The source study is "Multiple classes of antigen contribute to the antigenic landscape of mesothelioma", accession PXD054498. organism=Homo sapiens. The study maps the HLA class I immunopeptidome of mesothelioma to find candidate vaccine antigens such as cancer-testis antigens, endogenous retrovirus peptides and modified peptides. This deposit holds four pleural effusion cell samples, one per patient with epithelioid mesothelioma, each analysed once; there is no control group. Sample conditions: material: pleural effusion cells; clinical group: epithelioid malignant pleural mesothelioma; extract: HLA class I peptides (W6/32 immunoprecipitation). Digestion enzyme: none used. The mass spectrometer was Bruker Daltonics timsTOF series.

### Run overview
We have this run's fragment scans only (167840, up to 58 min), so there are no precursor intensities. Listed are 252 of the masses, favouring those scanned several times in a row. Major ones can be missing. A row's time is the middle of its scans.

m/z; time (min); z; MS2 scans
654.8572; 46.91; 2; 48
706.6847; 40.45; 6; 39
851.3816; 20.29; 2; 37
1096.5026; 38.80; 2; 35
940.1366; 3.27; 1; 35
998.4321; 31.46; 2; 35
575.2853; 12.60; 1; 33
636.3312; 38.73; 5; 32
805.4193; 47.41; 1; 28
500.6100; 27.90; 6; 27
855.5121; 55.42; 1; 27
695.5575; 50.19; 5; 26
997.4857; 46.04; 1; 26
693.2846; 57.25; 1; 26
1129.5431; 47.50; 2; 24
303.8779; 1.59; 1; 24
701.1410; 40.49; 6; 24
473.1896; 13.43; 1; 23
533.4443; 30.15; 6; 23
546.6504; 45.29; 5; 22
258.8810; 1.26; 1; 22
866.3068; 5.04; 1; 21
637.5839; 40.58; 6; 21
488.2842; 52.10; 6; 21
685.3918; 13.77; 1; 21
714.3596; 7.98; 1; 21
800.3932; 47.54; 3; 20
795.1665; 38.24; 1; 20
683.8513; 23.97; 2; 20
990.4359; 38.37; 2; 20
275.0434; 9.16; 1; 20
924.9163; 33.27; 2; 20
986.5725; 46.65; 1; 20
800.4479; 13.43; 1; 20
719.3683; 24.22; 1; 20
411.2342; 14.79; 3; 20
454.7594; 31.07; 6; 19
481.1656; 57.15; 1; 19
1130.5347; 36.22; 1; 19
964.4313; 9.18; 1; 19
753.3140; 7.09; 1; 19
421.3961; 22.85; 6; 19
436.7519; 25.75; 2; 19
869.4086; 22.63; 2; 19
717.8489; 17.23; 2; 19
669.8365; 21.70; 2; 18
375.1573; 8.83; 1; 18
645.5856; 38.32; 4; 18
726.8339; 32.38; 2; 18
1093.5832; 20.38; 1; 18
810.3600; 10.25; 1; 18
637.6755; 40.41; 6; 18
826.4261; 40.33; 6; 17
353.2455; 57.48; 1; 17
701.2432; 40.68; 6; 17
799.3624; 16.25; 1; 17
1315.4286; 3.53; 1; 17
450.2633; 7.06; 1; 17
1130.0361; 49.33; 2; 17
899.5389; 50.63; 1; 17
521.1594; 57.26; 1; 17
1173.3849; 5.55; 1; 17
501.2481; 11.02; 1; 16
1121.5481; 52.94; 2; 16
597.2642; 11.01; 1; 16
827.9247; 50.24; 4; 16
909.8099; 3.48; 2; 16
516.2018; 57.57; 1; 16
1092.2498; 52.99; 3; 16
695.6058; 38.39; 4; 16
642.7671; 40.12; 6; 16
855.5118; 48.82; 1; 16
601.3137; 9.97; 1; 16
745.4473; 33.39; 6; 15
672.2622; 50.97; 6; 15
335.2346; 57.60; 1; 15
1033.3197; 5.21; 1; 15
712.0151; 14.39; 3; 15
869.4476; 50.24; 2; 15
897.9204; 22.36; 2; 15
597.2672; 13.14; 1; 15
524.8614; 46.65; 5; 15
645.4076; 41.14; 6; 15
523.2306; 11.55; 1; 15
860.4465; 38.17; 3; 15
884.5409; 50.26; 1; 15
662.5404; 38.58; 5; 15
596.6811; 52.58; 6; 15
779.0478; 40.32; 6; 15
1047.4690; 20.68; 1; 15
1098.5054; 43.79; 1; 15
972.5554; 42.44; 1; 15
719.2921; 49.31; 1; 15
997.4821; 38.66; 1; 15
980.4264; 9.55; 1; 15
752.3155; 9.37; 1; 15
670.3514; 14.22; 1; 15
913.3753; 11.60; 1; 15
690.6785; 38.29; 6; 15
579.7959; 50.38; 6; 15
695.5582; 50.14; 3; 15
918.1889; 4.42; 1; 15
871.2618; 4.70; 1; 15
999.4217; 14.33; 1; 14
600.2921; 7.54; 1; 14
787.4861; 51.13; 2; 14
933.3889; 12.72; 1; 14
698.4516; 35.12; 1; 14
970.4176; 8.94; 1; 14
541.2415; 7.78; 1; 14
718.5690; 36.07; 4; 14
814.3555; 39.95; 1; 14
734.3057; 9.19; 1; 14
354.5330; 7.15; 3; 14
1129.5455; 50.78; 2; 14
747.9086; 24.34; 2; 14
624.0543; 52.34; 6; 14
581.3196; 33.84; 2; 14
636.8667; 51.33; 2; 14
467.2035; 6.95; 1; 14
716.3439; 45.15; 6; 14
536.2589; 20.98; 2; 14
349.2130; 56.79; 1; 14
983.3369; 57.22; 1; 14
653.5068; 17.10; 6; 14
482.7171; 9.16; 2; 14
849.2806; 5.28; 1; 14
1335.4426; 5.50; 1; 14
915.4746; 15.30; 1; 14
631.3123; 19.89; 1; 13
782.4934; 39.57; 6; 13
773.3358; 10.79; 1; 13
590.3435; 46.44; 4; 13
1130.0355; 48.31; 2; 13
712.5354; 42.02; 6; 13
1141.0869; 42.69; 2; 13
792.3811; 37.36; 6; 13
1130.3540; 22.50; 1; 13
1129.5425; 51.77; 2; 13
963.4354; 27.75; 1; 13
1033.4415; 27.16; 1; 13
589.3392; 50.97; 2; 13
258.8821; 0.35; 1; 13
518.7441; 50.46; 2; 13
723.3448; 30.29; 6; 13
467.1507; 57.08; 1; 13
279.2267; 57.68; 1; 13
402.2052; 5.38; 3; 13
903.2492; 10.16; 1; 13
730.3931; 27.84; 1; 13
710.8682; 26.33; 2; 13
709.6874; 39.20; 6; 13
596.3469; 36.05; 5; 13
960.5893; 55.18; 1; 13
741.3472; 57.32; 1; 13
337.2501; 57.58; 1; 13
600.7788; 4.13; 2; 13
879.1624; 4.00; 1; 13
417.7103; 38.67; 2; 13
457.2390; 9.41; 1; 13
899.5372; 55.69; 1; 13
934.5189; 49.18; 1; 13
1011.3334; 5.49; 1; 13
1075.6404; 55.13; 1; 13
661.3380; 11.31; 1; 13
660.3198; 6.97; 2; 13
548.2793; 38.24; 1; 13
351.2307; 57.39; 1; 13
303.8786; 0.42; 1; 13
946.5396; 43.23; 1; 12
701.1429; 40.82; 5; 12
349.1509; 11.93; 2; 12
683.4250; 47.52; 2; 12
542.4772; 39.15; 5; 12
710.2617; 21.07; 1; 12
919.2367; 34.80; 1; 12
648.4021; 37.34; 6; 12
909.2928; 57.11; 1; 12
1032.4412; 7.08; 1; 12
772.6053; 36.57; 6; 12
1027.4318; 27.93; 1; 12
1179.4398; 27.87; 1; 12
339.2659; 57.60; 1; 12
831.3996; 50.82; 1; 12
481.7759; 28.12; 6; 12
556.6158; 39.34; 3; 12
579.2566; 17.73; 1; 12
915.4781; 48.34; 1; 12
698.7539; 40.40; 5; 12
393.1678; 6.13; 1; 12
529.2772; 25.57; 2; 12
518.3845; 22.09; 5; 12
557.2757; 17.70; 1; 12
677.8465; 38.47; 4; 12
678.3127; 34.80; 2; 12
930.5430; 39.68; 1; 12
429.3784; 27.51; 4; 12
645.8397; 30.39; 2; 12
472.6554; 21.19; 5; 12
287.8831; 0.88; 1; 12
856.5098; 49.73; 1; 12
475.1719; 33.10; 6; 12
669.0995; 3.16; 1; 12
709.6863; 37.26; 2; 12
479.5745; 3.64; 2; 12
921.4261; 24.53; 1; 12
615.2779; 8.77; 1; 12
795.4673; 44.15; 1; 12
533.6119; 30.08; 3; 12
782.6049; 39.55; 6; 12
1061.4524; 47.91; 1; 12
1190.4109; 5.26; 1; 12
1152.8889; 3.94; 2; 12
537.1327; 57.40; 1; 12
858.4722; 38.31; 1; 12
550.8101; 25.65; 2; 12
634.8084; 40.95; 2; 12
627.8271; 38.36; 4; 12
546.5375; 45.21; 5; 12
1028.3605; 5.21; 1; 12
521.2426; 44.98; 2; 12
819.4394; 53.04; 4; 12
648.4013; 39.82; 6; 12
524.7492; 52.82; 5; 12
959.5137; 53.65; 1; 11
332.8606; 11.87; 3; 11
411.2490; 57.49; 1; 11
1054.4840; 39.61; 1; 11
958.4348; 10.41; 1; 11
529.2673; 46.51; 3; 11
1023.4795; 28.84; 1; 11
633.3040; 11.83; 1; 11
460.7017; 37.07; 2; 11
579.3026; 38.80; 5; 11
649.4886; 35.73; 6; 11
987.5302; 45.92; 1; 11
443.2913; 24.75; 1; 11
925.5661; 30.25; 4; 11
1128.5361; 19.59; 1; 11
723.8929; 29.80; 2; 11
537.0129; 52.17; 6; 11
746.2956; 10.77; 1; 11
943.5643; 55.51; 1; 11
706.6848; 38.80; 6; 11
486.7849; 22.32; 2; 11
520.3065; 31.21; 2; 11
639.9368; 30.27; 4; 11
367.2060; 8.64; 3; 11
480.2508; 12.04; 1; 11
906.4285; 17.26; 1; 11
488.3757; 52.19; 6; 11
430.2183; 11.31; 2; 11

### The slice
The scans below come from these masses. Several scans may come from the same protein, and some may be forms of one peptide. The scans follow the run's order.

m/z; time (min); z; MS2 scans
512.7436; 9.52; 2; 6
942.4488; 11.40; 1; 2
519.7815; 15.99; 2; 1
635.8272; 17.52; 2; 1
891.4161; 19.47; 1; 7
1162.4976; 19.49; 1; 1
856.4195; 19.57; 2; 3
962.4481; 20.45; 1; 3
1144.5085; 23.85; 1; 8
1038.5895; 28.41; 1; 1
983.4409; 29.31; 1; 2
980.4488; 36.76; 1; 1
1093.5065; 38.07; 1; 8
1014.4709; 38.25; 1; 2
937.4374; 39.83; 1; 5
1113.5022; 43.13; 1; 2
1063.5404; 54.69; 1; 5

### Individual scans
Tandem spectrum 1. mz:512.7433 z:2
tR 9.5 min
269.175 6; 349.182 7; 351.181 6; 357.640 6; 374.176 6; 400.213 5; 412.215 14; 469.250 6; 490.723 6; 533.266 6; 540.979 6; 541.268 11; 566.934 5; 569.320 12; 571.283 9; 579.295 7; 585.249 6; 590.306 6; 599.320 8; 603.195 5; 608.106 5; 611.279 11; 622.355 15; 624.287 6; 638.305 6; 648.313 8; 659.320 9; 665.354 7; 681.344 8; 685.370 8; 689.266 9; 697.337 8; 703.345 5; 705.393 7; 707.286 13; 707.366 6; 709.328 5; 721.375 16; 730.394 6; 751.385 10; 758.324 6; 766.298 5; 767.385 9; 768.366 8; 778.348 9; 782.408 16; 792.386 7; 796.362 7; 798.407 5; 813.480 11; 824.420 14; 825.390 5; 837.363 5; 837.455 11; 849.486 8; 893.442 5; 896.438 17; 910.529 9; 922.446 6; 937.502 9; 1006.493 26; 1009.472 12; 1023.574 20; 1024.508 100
Best hit: no reliable match

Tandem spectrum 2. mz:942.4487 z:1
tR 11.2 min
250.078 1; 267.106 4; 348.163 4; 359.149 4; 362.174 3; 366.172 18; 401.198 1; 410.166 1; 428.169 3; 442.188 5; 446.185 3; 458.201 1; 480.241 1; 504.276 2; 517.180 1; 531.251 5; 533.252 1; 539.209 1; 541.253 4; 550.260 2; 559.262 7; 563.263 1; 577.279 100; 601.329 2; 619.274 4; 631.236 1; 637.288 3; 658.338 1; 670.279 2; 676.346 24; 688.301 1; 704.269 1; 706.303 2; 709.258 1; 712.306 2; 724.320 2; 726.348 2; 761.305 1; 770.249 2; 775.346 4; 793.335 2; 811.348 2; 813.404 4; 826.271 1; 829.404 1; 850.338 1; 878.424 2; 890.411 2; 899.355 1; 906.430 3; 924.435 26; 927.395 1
Best hit: EHVPSSSSI 99%
Protein: BCL2/adenovirus E1B 19 kDa protein-interacting protein 3-like (BNIP3L, O60238)
Interpreted peaks: 267.106 = b2, 359.149 = int. PSSS, 366.172 = b3, 446.185 = int. PSSSS, 550.260 = b5, 559.262 = y6-H2O, 577.279 = y6, 619.274 = b6-H2O, 637.288 = b6, 658.338 = y7-H2O, 676.346 = y7, 706.303 = b7-H2O, 724.320 = b7, 793.335 = b8-H2O, 811.348 = b8, 813.404 = y8, 924.435 = prec-H2O

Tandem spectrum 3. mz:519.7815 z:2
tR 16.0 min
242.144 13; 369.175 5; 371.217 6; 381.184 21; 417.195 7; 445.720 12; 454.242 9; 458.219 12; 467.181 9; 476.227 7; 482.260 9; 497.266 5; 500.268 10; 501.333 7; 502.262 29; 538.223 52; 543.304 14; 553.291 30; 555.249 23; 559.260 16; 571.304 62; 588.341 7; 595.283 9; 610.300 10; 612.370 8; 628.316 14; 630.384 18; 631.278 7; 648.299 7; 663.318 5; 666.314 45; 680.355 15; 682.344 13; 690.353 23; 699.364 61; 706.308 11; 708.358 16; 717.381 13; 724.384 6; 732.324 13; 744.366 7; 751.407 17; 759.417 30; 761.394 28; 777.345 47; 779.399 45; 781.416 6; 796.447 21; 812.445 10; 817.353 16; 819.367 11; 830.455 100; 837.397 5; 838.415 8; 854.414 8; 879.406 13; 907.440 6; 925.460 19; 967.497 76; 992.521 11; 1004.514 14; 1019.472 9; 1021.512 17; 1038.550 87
Best hit: AHAEEKLQL 99%
Protein: Transforming acidic coiled-coil-containing protein 3 (TACC3, Q9Y6A5)
Interpreted peaks: 242.144 = y2-H2O, 371.217 = y6-H2O 2+, 445.720 = b8-NH3 2+, 454.242 = b8 2+, 458.219 = int. AEEK, 467.181 = int. HAEE, 500.268 = int. EEKL, 501.333 = y4, 538.223 = b5, 612.370 = y5-H2O, 630.384 = y5, 648.299 = b6-H2O, 666.314 = b6, 751.407 = a7, 759.417 = y6, 761.394 = b7-H2O, 779.399 = b7, 812.445 = y7-H2O, 830.455 = y7, 907.440 = b8, 967.497 = y8, 1038.550 = prec

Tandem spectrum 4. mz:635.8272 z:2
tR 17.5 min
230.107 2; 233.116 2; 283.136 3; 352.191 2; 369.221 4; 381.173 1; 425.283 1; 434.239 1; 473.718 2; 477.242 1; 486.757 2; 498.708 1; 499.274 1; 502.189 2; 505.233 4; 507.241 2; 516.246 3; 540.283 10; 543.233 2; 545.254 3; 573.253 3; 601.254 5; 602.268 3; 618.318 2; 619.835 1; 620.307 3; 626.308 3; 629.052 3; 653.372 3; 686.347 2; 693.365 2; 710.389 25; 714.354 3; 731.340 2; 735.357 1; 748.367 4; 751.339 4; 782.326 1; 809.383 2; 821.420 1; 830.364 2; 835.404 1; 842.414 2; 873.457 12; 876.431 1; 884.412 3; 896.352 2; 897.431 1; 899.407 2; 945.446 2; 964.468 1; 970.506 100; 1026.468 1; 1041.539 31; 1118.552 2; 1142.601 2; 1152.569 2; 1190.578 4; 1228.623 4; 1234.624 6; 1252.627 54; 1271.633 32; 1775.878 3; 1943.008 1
Best hit: QTAPYGLGNPPR 99%
Protein: Endothelin-2 (EDN2, P20800)
Interpreted peaks: 230.107 = b2, 283.136 = b3-H2O, 352.191 = y3-NH3, 369.221 = y3, 381.173 = b4-NH3, 477.242 = y9-NH3 2+, 540.283 = y5, 601.254 = b6-NH3, 602.268 = b6-NH3 M+1, 653.372 = y6, 693.365 = y7-NH3, 710.389 = y7, 714.354 = b7-NH3, 873.457 = y8, 884.412 = b9-H2O, 970.506 = y9, 1041.539 = y10, 1142.601 = y11

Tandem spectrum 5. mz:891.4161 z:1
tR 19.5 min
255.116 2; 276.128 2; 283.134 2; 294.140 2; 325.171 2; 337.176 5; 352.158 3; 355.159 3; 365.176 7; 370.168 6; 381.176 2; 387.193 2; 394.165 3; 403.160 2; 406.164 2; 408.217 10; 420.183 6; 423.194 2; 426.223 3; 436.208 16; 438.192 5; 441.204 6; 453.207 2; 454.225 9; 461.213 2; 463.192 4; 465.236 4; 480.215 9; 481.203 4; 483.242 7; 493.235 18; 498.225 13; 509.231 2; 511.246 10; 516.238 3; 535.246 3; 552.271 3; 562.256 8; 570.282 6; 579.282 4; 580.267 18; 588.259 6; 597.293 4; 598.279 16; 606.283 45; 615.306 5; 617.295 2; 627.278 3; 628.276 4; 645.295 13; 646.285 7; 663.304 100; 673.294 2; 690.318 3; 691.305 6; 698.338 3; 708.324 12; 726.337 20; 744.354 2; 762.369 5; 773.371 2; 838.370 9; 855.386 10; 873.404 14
Best hit: EVGPAGSQF 99%
Protein: Inactive rhomboid protein 2 (RHBDF2, Q6PJF5) (or a close relative)
Interpreted peaks: 276.128 = y2-H2O, 283.134 = int. GPAG, 294.140 = y2, 365.176 = b4-H2O, 381.176 = y3, 420.183 = y4-H2O, 438.192 = y4, 441.204 = int. PAGSQ, 454.225 = b5, 493.235 = b6-H2O, 509.231 = y5, 511.246 = b6, 570.282 = a7, 580.267 = b7-H2O, 598.279 = b7, 606.283 = y6, 645.295 = y7-H2O, 646.285 = y7-NH3, 663.304 = y7, 698.338 = a8, 708.324 = b8-H2O, 726.337 = b8, 744.354 = y8-H2O, 762.369 = y8, 873.404 = prec-H2O

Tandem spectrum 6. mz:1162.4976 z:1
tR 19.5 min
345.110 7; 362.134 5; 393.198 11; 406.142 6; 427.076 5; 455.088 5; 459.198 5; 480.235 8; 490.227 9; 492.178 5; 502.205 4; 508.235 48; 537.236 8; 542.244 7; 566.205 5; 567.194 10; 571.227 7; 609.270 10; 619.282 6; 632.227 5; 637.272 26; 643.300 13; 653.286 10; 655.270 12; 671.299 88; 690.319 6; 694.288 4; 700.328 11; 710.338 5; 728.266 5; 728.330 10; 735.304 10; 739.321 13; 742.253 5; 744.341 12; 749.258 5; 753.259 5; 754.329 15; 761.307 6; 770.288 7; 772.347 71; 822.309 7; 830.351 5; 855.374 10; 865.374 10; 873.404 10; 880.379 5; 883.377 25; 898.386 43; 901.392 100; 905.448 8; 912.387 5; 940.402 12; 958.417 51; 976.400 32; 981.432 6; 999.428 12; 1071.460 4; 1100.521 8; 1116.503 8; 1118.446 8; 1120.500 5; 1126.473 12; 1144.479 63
Best hit: YTKDYTEGW 99%
Protein: Activator of basal transcription 1 (ABT1, Q9ULW3)
Interpreted peaks: 393.198 = b3, 480.235 = a4, 490.227 = b4-H2O, 508.235 = b4, 637.272 = y5-H2O, 643.300 = a5, 653.286 = b5-H2O, 655.270 = y5, 671.299 = b5, 744.341 = a6, 754.329 = b6-H2O, 770.288 = y6, 772.347 = b6, 873.404 = a7, 880.379 = y7-H2O, 883.377 = b7-H2O, 898.386 = y7, 901.392 = b7, 940.402 = b8-H2O, 958.417 = b8, 981.432 = y8-H2O, 999.428 = y8, 1144.479 = prec-H2O

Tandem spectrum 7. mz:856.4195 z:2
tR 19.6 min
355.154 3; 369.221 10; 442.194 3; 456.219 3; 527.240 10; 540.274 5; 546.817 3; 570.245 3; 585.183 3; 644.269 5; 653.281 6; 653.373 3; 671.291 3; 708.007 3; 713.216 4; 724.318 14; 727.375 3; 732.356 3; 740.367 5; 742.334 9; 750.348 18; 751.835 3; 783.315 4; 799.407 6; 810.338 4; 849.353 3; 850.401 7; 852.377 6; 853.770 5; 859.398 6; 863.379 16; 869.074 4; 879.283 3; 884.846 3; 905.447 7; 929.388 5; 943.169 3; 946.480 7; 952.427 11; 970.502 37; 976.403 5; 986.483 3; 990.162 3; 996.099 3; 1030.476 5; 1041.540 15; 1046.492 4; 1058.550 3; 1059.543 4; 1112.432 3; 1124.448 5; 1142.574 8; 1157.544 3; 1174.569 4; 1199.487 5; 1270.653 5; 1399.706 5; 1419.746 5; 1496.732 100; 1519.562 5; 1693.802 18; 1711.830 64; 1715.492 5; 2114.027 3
Relative to scan 4, the neutral mass is about 441.18 Da heavier. Shared peaks include scan 4's y3, y5, y6, y9 and y10. Shifted by that mass: scan 4's b2 to 671.291 (b6 here).
Best hit: NTPEQTAPYGLGNPPR 99%
Protein: Endothelin-2 (EDN2, P20800)
Interpreted peaks: 355.154 = int. PEQ, 369.221 = y3, 442.194 = b4, 527.240 = int. PEQTA, 540.274 = y5, 570.245 = b5, 653.281 = b6-H2O, 653.373 = y6, 671.291 = b6, 724.318 = b7-H2O, 740.367 = y14-NH3 2+, 742.334 = b7, 799.407 = y15 2+, 970.502 = y9, 1041.540 = y10, 1142.574 = y11, 1270.653 = y12, 1399.706 = y13, 1496.732 = y14, 1711.830 = prec

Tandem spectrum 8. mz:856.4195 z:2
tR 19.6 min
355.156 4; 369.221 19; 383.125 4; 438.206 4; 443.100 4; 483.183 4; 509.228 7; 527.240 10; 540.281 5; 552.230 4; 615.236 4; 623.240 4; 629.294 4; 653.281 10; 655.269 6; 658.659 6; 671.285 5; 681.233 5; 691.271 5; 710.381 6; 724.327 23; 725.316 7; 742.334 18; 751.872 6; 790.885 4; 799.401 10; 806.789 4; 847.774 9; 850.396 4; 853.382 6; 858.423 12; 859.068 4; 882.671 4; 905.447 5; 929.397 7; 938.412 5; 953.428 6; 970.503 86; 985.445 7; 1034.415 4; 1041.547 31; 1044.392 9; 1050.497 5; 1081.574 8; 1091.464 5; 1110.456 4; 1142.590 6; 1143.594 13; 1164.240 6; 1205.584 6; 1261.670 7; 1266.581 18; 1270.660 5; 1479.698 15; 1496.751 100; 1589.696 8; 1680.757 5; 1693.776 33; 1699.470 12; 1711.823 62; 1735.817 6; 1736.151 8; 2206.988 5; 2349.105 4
The same precursor as scan 7 and at about the same time. Shared peaks include that scan's y3, y5, y9, y10, y11, y12, y14 and y15 2+.
Best hit: NTPEQTAPYGLGNPPR 99%
Protein: Endothelin-2 (EDN2, P20800)
Interpreted peaks: 355.156 = int. PEQ, 369.221 = y3, 527.240 = int. PEQTA, 540.281 = y5, 552.230 = b5-H2O, 653.281 = b6-H2O, 671.285 = b6, 710.381 = y7, 724.327 = b7-H2O, 725.316 = b7-NH3, 742.334 = b7, 790.885 = y15-NH3 2+, 799.401 = y15 2+, 970.503 = y9, 985.445 = b9-NH3, 1041.547 = y10, 1142.590 = y11, 1270.660 = y12, 1479.698 = y14-NH3, 1496.751 = y14, 1711.823 = prec

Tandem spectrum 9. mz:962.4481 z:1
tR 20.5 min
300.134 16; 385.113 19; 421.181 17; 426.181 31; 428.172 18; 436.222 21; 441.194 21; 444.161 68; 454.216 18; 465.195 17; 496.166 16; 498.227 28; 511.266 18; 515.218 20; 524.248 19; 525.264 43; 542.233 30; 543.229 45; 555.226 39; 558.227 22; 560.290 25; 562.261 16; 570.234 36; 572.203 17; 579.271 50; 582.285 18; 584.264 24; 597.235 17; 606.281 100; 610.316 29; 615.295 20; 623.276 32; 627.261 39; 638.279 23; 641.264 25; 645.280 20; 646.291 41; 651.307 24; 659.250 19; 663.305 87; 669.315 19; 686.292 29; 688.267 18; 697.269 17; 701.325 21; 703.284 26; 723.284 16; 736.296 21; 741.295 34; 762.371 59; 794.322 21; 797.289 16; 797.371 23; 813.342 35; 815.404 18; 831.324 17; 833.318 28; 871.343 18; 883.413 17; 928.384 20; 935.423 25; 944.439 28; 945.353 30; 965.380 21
Against scan 5, the neutral mass is about 71.03 Da heavier. Recurring here: scan 5's y6, y7 and y8. Shifted by that mass: scan 5's b5 to 525.264 (b6 here), b6 to 582.285 (b7 here), b7 to 669.315 (b8 here), b8 to 797.371 (b9 here).
Best hit: AEVGPAGSQF 99%
Protein: Inactive rhomboid protein 2 (RHBDF2, Q6PJF5) (or a close relative)
Interpreted peaks: 436.222 = b5-H2O, 525.264 = b6, 582.285 = b7, 606.281 = y6, 651.307 = b8-H2O, 663.305 = y7, 669.315 = b8, 762.371 = y8, 797.371 = b9, 944.439 = prec-H2O

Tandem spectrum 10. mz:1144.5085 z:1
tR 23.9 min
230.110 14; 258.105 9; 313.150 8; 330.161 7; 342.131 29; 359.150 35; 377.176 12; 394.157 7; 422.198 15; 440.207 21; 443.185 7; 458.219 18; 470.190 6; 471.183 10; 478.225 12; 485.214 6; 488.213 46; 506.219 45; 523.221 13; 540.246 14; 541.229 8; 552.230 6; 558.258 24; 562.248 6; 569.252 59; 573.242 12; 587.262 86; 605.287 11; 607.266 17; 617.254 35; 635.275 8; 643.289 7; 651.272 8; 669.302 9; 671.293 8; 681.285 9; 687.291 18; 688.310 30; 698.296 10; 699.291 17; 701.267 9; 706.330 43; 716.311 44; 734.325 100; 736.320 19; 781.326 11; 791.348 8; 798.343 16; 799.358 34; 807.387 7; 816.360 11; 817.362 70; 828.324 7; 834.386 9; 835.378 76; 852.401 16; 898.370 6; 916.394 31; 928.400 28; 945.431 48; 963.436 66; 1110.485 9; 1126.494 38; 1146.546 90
Best hit: EVTQEFTQY 99%
Protein: Kinesin-like protein KIF20B (KIF20B, Q96Q89)
Interpreted peaks: 230.110 = int. TQ, 258.105 = int. QE, 330.161 = b3, 359.150 = int. TQE, 377.176 = int. FTQ, 440.207 = b4-H2O, 458.219 = b4, 506.219 = int. TQEF, 540.246 = y4-H2O, 541.229 = y4-NH3, 558.258 = y4, 569.252 = b5-H2O, 587.262 = b5, 687.291 = y5, 706.330 = a6, 716.311 = b6-H2O, 734.325 = b6, 807.387 = a7, 817.362 = b7-H2O, 835.378 = b7, 898.370 = y7-H2O, 916.394 = y7, 945.431 = b8-H2O, 963.436 = b8, 1126.494 = prec-H2O

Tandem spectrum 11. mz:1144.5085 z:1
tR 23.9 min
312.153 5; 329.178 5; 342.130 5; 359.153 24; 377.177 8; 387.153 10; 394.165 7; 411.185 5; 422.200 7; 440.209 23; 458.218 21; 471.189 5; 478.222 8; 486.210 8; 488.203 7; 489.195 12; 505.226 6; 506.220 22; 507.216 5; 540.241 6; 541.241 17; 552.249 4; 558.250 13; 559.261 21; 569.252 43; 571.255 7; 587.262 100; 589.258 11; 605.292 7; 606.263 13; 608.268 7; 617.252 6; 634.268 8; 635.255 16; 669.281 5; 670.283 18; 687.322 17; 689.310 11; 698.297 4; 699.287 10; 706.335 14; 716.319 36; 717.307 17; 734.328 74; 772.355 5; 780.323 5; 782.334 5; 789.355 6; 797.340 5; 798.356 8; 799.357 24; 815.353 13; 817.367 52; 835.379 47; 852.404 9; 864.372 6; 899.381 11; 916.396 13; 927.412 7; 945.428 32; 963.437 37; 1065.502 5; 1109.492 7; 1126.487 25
The same precursor as scan 10 and at about the same time. The peaks in common include that scan's b4, b5, b6, b7, b8, y4 and y7.
Best hit: EVTQEFTQY 99%
Protein: Kinesin-like protein KIF20B (KIF20B, Q96Q89)
Interpreted peaks: 329.178 = int. VTQ, 359.153 = int. TQE, 377.177 = int. FTQ, 411.185 = y3, 440.209 = b4-H2O, 458.218 = b4, 506.220 = int. TQEF, 507.216 = int. TQEF M+1, 540.241 = y4-H2O, 558.250 = y4, 559.261 = a5, 569.252 = b5-H2O, 587.262 = b5, 669.281 = y5-H2O, 706.335 = a6, 716.319 = b6-H2O, 717.307 = b6-NH3, 734.328 = b6, 797.340 = y6-H2O, 815.353 = y6, 817.367 = b7-H2O, 835.379 = b7, 899.381 = y7-NH3, 916.396 = y7, 945.428 = b8-H2O, 963.437 = b8, 1126.487 = prec-H2O

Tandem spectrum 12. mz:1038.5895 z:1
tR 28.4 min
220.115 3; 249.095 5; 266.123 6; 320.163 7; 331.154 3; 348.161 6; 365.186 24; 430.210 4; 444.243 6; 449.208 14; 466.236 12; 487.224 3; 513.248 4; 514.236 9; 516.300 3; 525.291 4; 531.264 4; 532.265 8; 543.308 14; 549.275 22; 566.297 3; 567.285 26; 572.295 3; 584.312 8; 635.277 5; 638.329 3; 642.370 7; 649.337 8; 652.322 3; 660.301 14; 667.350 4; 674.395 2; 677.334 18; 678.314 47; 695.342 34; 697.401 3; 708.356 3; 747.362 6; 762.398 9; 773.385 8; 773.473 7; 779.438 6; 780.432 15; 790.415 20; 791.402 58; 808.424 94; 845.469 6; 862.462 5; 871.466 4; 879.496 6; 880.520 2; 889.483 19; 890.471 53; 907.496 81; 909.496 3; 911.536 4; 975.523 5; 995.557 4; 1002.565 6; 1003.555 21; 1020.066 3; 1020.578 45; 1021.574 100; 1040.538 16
Best hit: QHVTTQLVL 99%
Protein: Inactive rhomboid protein 2 (RHBDF2, Q6PJF5)
Interpreted peaks: 266.123 = b2, 331.154 = int. TTQ, 365.186 = b3, 444.243 = int. TTQL, 449.208 = b4-NH3, 466.236 = b4, 549.275 = b5-H2O, 567.285 = b5, 667.350 = a6, 674.395 = y6, 677.334 = b6-H2O, 678.314 = b6-NH3, 695.342 = b6, 773.473 = y7, 780.432 = a7, 790.415 = b7-H2O, 791.402 = b7-NH3, 808.424 = b7, 879.496 = a8, 889.483 = b8-H2O, 890.471 = b8-NH3, 907.496 = b8, 1020.578 = prec-H2O, 1021.574 = prec-NH3

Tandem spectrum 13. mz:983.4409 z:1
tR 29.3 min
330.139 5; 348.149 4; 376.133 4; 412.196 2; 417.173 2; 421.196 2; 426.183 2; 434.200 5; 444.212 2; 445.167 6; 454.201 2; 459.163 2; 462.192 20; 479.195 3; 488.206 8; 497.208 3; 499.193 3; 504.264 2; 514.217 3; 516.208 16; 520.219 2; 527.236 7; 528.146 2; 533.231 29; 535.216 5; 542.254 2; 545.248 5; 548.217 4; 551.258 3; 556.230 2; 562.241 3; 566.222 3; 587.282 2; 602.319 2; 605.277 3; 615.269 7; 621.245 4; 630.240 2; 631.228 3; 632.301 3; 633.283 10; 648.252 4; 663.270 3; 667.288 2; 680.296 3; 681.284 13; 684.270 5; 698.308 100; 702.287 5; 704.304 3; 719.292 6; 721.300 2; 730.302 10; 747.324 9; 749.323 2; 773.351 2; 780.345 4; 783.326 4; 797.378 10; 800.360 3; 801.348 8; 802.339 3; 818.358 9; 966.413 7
Best hit: GEVPSYNAF 99%
Protein: DnaJ homolog subfamily C member 9 (DNAJC9, Q8WXX5)
Interpreted peaks: 330.139 = int. PSY-H2O, 348.149 = int. PSY, 462.192 = int. PSYN, 514.217 = y4, 533.231 = int. PSYNA, 615.269 = b6-H2O, 633.283 = b6, 680.296 = y6-H2O, 681.284 = y6-NH3, 698.308 = y6, 730.302 = b7-NH3, 747.324 = b7, 780.345 = y7-NH3, 797.378 = y7, 800.360 = b8-H2O, 818.358 = b8, 966.413 = prec-NH3

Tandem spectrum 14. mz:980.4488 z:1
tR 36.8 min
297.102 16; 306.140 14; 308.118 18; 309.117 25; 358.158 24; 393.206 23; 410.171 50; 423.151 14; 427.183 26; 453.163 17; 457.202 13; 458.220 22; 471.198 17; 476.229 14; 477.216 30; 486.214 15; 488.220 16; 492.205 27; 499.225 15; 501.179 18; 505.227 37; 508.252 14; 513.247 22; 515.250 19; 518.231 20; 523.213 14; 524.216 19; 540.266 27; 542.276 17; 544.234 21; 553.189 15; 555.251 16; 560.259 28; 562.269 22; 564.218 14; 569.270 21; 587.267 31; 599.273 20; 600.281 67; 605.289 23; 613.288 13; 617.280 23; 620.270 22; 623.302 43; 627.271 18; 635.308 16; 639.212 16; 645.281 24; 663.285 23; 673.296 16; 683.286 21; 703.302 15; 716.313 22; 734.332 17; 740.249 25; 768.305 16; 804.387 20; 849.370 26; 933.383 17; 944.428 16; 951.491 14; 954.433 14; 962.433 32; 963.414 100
Best hit: EEVFGTADL 99%
Protein: DnaJ homolog subfamily C member 9 (DNAJC9, Q8WXX5)
Interpreted peaks: 306.140 = int. FGT, 358.158 = b3, 458.220 = y5-H2O, 476.229 = y5, 505.227 = b4, 544.234 = b5-H2O, 605.289 = y6-H2O, 623.302 = y6, 635.308 = a6, 645.281 = b6-H2O, 663.285 = b6, 716.313 = b7-H2O, 734.332 = b7, 849.370 = b8, 962.433 = prec-H2O, 963.414 = prec-NH3

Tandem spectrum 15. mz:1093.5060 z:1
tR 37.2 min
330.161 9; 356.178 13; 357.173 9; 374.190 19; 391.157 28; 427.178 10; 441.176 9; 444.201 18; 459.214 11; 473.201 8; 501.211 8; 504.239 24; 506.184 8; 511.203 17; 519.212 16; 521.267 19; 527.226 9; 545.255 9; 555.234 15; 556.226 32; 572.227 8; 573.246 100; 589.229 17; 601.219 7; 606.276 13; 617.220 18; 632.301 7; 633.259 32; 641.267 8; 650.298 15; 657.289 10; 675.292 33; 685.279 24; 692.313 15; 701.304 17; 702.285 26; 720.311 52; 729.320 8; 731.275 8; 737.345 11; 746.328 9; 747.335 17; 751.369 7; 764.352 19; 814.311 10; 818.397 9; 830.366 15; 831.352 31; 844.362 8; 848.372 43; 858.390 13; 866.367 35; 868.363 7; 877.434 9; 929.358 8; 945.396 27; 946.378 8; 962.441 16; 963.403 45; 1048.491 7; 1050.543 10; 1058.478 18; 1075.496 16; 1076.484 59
Best hit: DTINEFQNL 99%
Protein: Kinesin-like protein KIF20B (KIF20B, Q96Q89)
Interpreted peaks: 330.161 = b3, 357.173 = int. INE, 391.157 = int. NEF, 427.178 = b4-NH3, 444.201 = b4, 504.239 = y4-NH3, 519.212 = int. NEFQ, 521.267 = y4, 545.255 = a5, 555.234 = b5-H2O, 556.226 = b5-NH3, 573.246 = b5, 632.301 = y5-H2O, 650.298 = y5, 692.313 = a6, 720.311 = b6, 746.328 = y6-H2O, 747.335 = y6-NH3, 764.352 = y6, 830.366 = b7-H2O, 831.352 = b7-NH3, 848.372 = b7, 877.434 = y7, 945.396 = b8-NH3, 1075.496 = prec-H2O, 1076.484 = prec-NH3

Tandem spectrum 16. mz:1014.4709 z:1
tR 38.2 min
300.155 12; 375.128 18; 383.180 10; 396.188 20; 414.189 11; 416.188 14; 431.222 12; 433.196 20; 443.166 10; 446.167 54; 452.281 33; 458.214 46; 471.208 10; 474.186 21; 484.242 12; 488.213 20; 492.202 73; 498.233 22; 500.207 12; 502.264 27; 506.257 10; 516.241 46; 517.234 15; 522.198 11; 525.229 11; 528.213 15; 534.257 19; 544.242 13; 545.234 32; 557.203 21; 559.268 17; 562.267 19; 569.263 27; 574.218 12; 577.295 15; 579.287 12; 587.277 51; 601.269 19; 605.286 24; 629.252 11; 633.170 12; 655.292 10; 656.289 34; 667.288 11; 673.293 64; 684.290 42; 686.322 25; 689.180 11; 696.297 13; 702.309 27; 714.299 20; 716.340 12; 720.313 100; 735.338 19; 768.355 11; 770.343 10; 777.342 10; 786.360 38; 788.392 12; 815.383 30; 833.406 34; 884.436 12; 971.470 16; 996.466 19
Best hit: EVFGTADLY 99%
Protein: DnaJ homolog subfamily C member 9 (DNAJC9, Q8WXX5)
Interpreted peaks: 300.155 = int. ADL, 433.196 = b4, 506.257 = a5, 516.241 = b5-H2O, 534.257 = b5, 577.295 = a6, 587.277 = b6-H2O, 605.286 = b6, 702.309 = b7-H2O, 720.313 = b7, 768.355 = y7-H2O, 786.360 = y7, 815.383 = b8-H2O, 833.406 = b8, 996.466 = prec-H2O

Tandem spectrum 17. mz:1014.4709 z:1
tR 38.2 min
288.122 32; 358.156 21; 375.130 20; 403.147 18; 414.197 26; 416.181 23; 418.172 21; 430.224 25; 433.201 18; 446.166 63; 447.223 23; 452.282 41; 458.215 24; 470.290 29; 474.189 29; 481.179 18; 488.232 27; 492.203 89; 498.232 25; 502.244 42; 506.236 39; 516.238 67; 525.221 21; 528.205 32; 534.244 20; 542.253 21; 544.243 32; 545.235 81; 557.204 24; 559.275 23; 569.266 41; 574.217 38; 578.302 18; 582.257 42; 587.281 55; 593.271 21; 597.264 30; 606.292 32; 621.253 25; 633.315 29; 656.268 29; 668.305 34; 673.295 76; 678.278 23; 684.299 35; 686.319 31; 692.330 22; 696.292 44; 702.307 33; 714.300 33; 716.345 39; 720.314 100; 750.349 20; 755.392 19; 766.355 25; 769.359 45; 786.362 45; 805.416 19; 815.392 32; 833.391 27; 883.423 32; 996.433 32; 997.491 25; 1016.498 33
Same precursor as scan 16 and at about the same time. The peaks in common include scan 16's b4, b5, b7, b8 and y7.
Best hit: EVFGTADLY 99%
Protein: DnaJ homolog subfamily C member 9 (DNAJC9, Q8WXX5)
Interpreted peaks: 433.201 = b4, 516.238 = b5-H2O, 534.244 = b5, 582.257 = y5, 587.281 = b6-H2O, 702.307 = b7-H2O, 720.314 = b7, 786.362 = y7, 815.392 = b8-H2O, 833.391 = b8, 996.433 = prec-H2O

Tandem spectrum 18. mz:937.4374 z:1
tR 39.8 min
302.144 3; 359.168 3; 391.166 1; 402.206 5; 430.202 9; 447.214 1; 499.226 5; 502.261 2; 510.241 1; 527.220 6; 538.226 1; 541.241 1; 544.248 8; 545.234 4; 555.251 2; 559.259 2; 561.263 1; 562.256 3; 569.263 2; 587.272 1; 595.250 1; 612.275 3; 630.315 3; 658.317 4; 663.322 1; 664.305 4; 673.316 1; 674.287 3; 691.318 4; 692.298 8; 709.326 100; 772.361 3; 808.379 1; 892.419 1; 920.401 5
Best hit: EVPGFGANF 99%
Protein: Chromodomain-helicase-DNA-binding protein 6 (CHD6, Q8TD26)
Interpreted peaks: 302.144 = int. PGF, 359.168 = int. PGFG, 391.166 = y4-NH3, 430.202 = int. PGFGA, 538.226 = y5-NH3, 544.248 = int. PGFGAN, 555.251 = y5, 569.263 = b6-H2O, 587.272 = b6, 595.250 = y6-NH3, 612.275 = y6, 630.315 = a7, 658.317 = b7, 692.298 = y7-NH3, 709.326 = y7, 772.361 = b8, 808.379 = y8, 920.401 = prec-NH3

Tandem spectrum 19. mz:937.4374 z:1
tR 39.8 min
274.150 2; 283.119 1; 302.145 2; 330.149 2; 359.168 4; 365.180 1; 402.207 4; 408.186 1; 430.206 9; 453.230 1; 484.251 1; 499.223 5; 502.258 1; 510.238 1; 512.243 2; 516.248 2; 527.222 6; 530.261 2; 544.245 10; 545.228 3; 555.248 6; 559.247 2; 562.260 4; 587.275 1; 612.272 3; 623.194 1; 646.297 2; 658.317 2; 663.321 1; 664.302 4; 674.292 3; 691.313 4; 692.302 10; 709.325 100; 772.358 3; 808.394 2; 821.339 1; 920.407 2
Same precursor as scan 18 and at about the same time. Recurring here: that scan's b6, b7, b8, y5, y6, y7 and y8.
Best hit: EVPGFGANF 99%
Protein: Chromodomain-helicase-DNA-binding protein 6 (CHD6, Q8TD26)
Interpreted peaks: 302.145 = int. PGF, 359.168 = int. PGFG, 365.180 = b4-H2O, 408.186 = y4, 430.206 = int. PGFGA, 502.258 = a5, 512.243 = b5-H2O, 530.261 = b5, 544.245 = int. PGFGAN, 555.248 = y5, 587.275 = b6, 612.272 = y6, 658.317 = b7, 692.302 = y7-NH3, 709.325 = y7, 772.358 = b8, 808.394 = y8, 920.407 = prec-NH3

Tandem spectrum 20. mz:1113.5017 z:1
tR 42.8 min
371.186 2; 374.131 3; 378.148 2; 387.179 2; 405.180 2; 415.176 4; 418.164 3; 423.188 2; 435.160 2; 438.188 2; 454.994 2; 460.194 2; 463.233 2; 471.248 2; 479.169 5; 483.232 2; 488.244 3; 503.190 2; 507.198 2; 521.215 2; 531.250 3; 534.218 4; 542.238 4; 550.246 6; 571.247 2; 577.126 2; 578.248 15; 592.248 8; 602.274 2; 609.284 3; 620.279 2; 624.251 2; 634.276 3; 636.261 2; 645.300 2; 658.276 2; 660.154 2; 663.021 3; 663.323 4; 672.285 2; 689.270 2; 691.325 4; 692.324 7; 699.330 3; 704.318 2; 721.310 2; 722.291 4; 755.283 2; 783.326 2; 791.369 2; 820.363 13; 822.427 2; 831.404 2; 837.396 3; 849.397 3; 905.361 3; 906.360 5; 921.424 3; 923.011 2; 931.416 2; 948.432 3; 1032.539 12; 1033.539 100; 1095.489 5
Best hit: AEVDYLEQF 99%
Protein: Transforming acidic coiled-coil-containing protein 3 (TACC3, Q9Y6A5)
Interpreted peaks: 387.179 = a4, 405.180 = y3-H2O, 415.176 = b4, 423.188 = y3, 550.246 = a5, 578.248 = b5, 663.323 = a6, 691.325 = b6, 699.330 = y5, 820.363 = b7, 931.416 = b8-NH3, 948.432 = b8, 1095.489 = prec-H2O

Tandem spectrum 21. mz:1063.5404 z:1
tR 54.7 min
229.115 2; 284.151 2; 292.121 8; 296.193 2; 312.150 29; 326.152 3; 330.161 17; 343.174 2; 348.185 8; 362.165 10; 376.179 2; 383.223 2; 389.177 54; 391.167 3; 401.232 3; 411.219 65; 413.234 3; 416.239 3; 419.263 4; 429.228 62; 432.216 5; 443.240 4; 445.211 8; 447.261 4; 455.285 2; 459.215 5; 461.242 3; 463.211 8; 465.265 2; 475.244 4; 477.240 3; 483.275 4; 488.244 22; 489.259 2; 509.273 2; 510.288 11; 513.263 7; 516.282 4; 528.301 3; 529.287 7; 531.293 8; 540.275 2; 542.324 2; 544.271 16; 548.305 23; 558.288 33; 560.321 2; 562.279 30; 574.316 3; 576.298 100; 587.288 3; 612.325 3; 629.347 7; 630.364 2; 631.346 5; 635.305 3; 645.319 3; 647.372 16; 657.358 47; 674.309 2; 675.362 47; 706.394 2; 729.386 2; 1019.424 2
Best hit: DITVFVPSW 99%
Protein: Endoribonuclease ZC3H12A (ZC3H12A, Q5D1E8)
Interpreted peaks: 229.115 = b2, 330.161 = b3, 348.185 = int. TVF, 389.177 = y3, 401.232 = a4, 411.219 = b4-H2O, 429.228 = b4, 447.261 = int. TVFV, 488.244 = y4, 548.305 = a5, 558.288 = b5-H2O, 576.298 = b5, 635.305 = y5, 647.372 = a6, 657.358 = b6-H2O, 675.362 = b6

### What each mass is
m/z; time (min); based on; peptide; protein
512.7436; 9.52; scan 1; no label; -
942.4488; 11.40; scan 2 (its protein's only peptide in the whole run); EHVPSSSSI; BNIP3L (rests on one peptide)
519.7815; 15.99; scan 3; AHAEEKLQL; TACC3
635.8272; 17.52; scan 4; QTAPYGLGNPPR; EDN2
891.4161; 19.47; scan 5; EVGPAGSQF; RHBDF2 (or a close relative)
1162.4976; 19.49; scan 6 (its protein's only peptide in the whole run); YTKDYTEGW; ABT1 (rests on one peptide)
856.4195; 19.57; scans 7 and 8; NTPEQTAPYGLGNPPR; EDN2
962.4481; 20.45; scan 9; AEVGPAGSQF; RHBDF2 (or a close relative)
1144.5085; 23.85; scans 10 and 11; EVTQEFTQY; KIF20B
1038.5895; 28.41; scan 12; QHVTTQLVL; RHBDF2
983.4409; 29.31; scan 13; GEVPSYNAF; DNAJC9
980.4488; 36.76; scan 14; EEVFGTADL; DNAJC9
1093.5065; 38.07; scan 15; DTINEFQNL; KIF20B
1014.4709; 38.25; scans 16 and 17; EVFGTADLY; DNAJC9
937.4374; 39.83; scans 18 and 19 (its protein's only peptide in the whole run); EVPGFGANF; CHD6 (rests on one peptide)
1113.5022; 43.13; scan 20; AEVDYLEQF; TACC3
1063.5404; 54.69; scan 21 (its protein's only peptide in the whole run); DITVFVPSW; ZC3H12A (rests on one peptide)

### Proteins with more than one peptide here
- Scans 3 and 20: 2 peptides of Transforming acidic coiled-coil-containing protein 3 (TACC3, Q9Y6A5). These scans cover residues 536-544 and 769-777 of its 838 residues.
- Scans 4, 7 and 8: 2 peptides of Endothelin-2 (EDN2, P20800). These scans cover residues 71-86 of its 178 residues.
- Scans 5, 9 and 12: 3 peptides of Inactive rhomboid protein 2 (RHBDF2, Q6PJF5). These scans cover residues 432-440 and 716-725 of its 856 residues. 2 of the peptides could also come from a close relative.
- Scans 10, 11 and 15: 2 peptides of Kinesin-like protein KIF20B (KIF20B, Q96Q89). These scans cover residues 604-612 and 778-786 of its 1820 residues.
- Scans 13, 14, 16 and 17: 3 peptides of DnaJ homolog subfamily C member 9 (DNAJC9, Q8WXX5). These scans cover residues 8-17 and 170-178 of its 260 residues.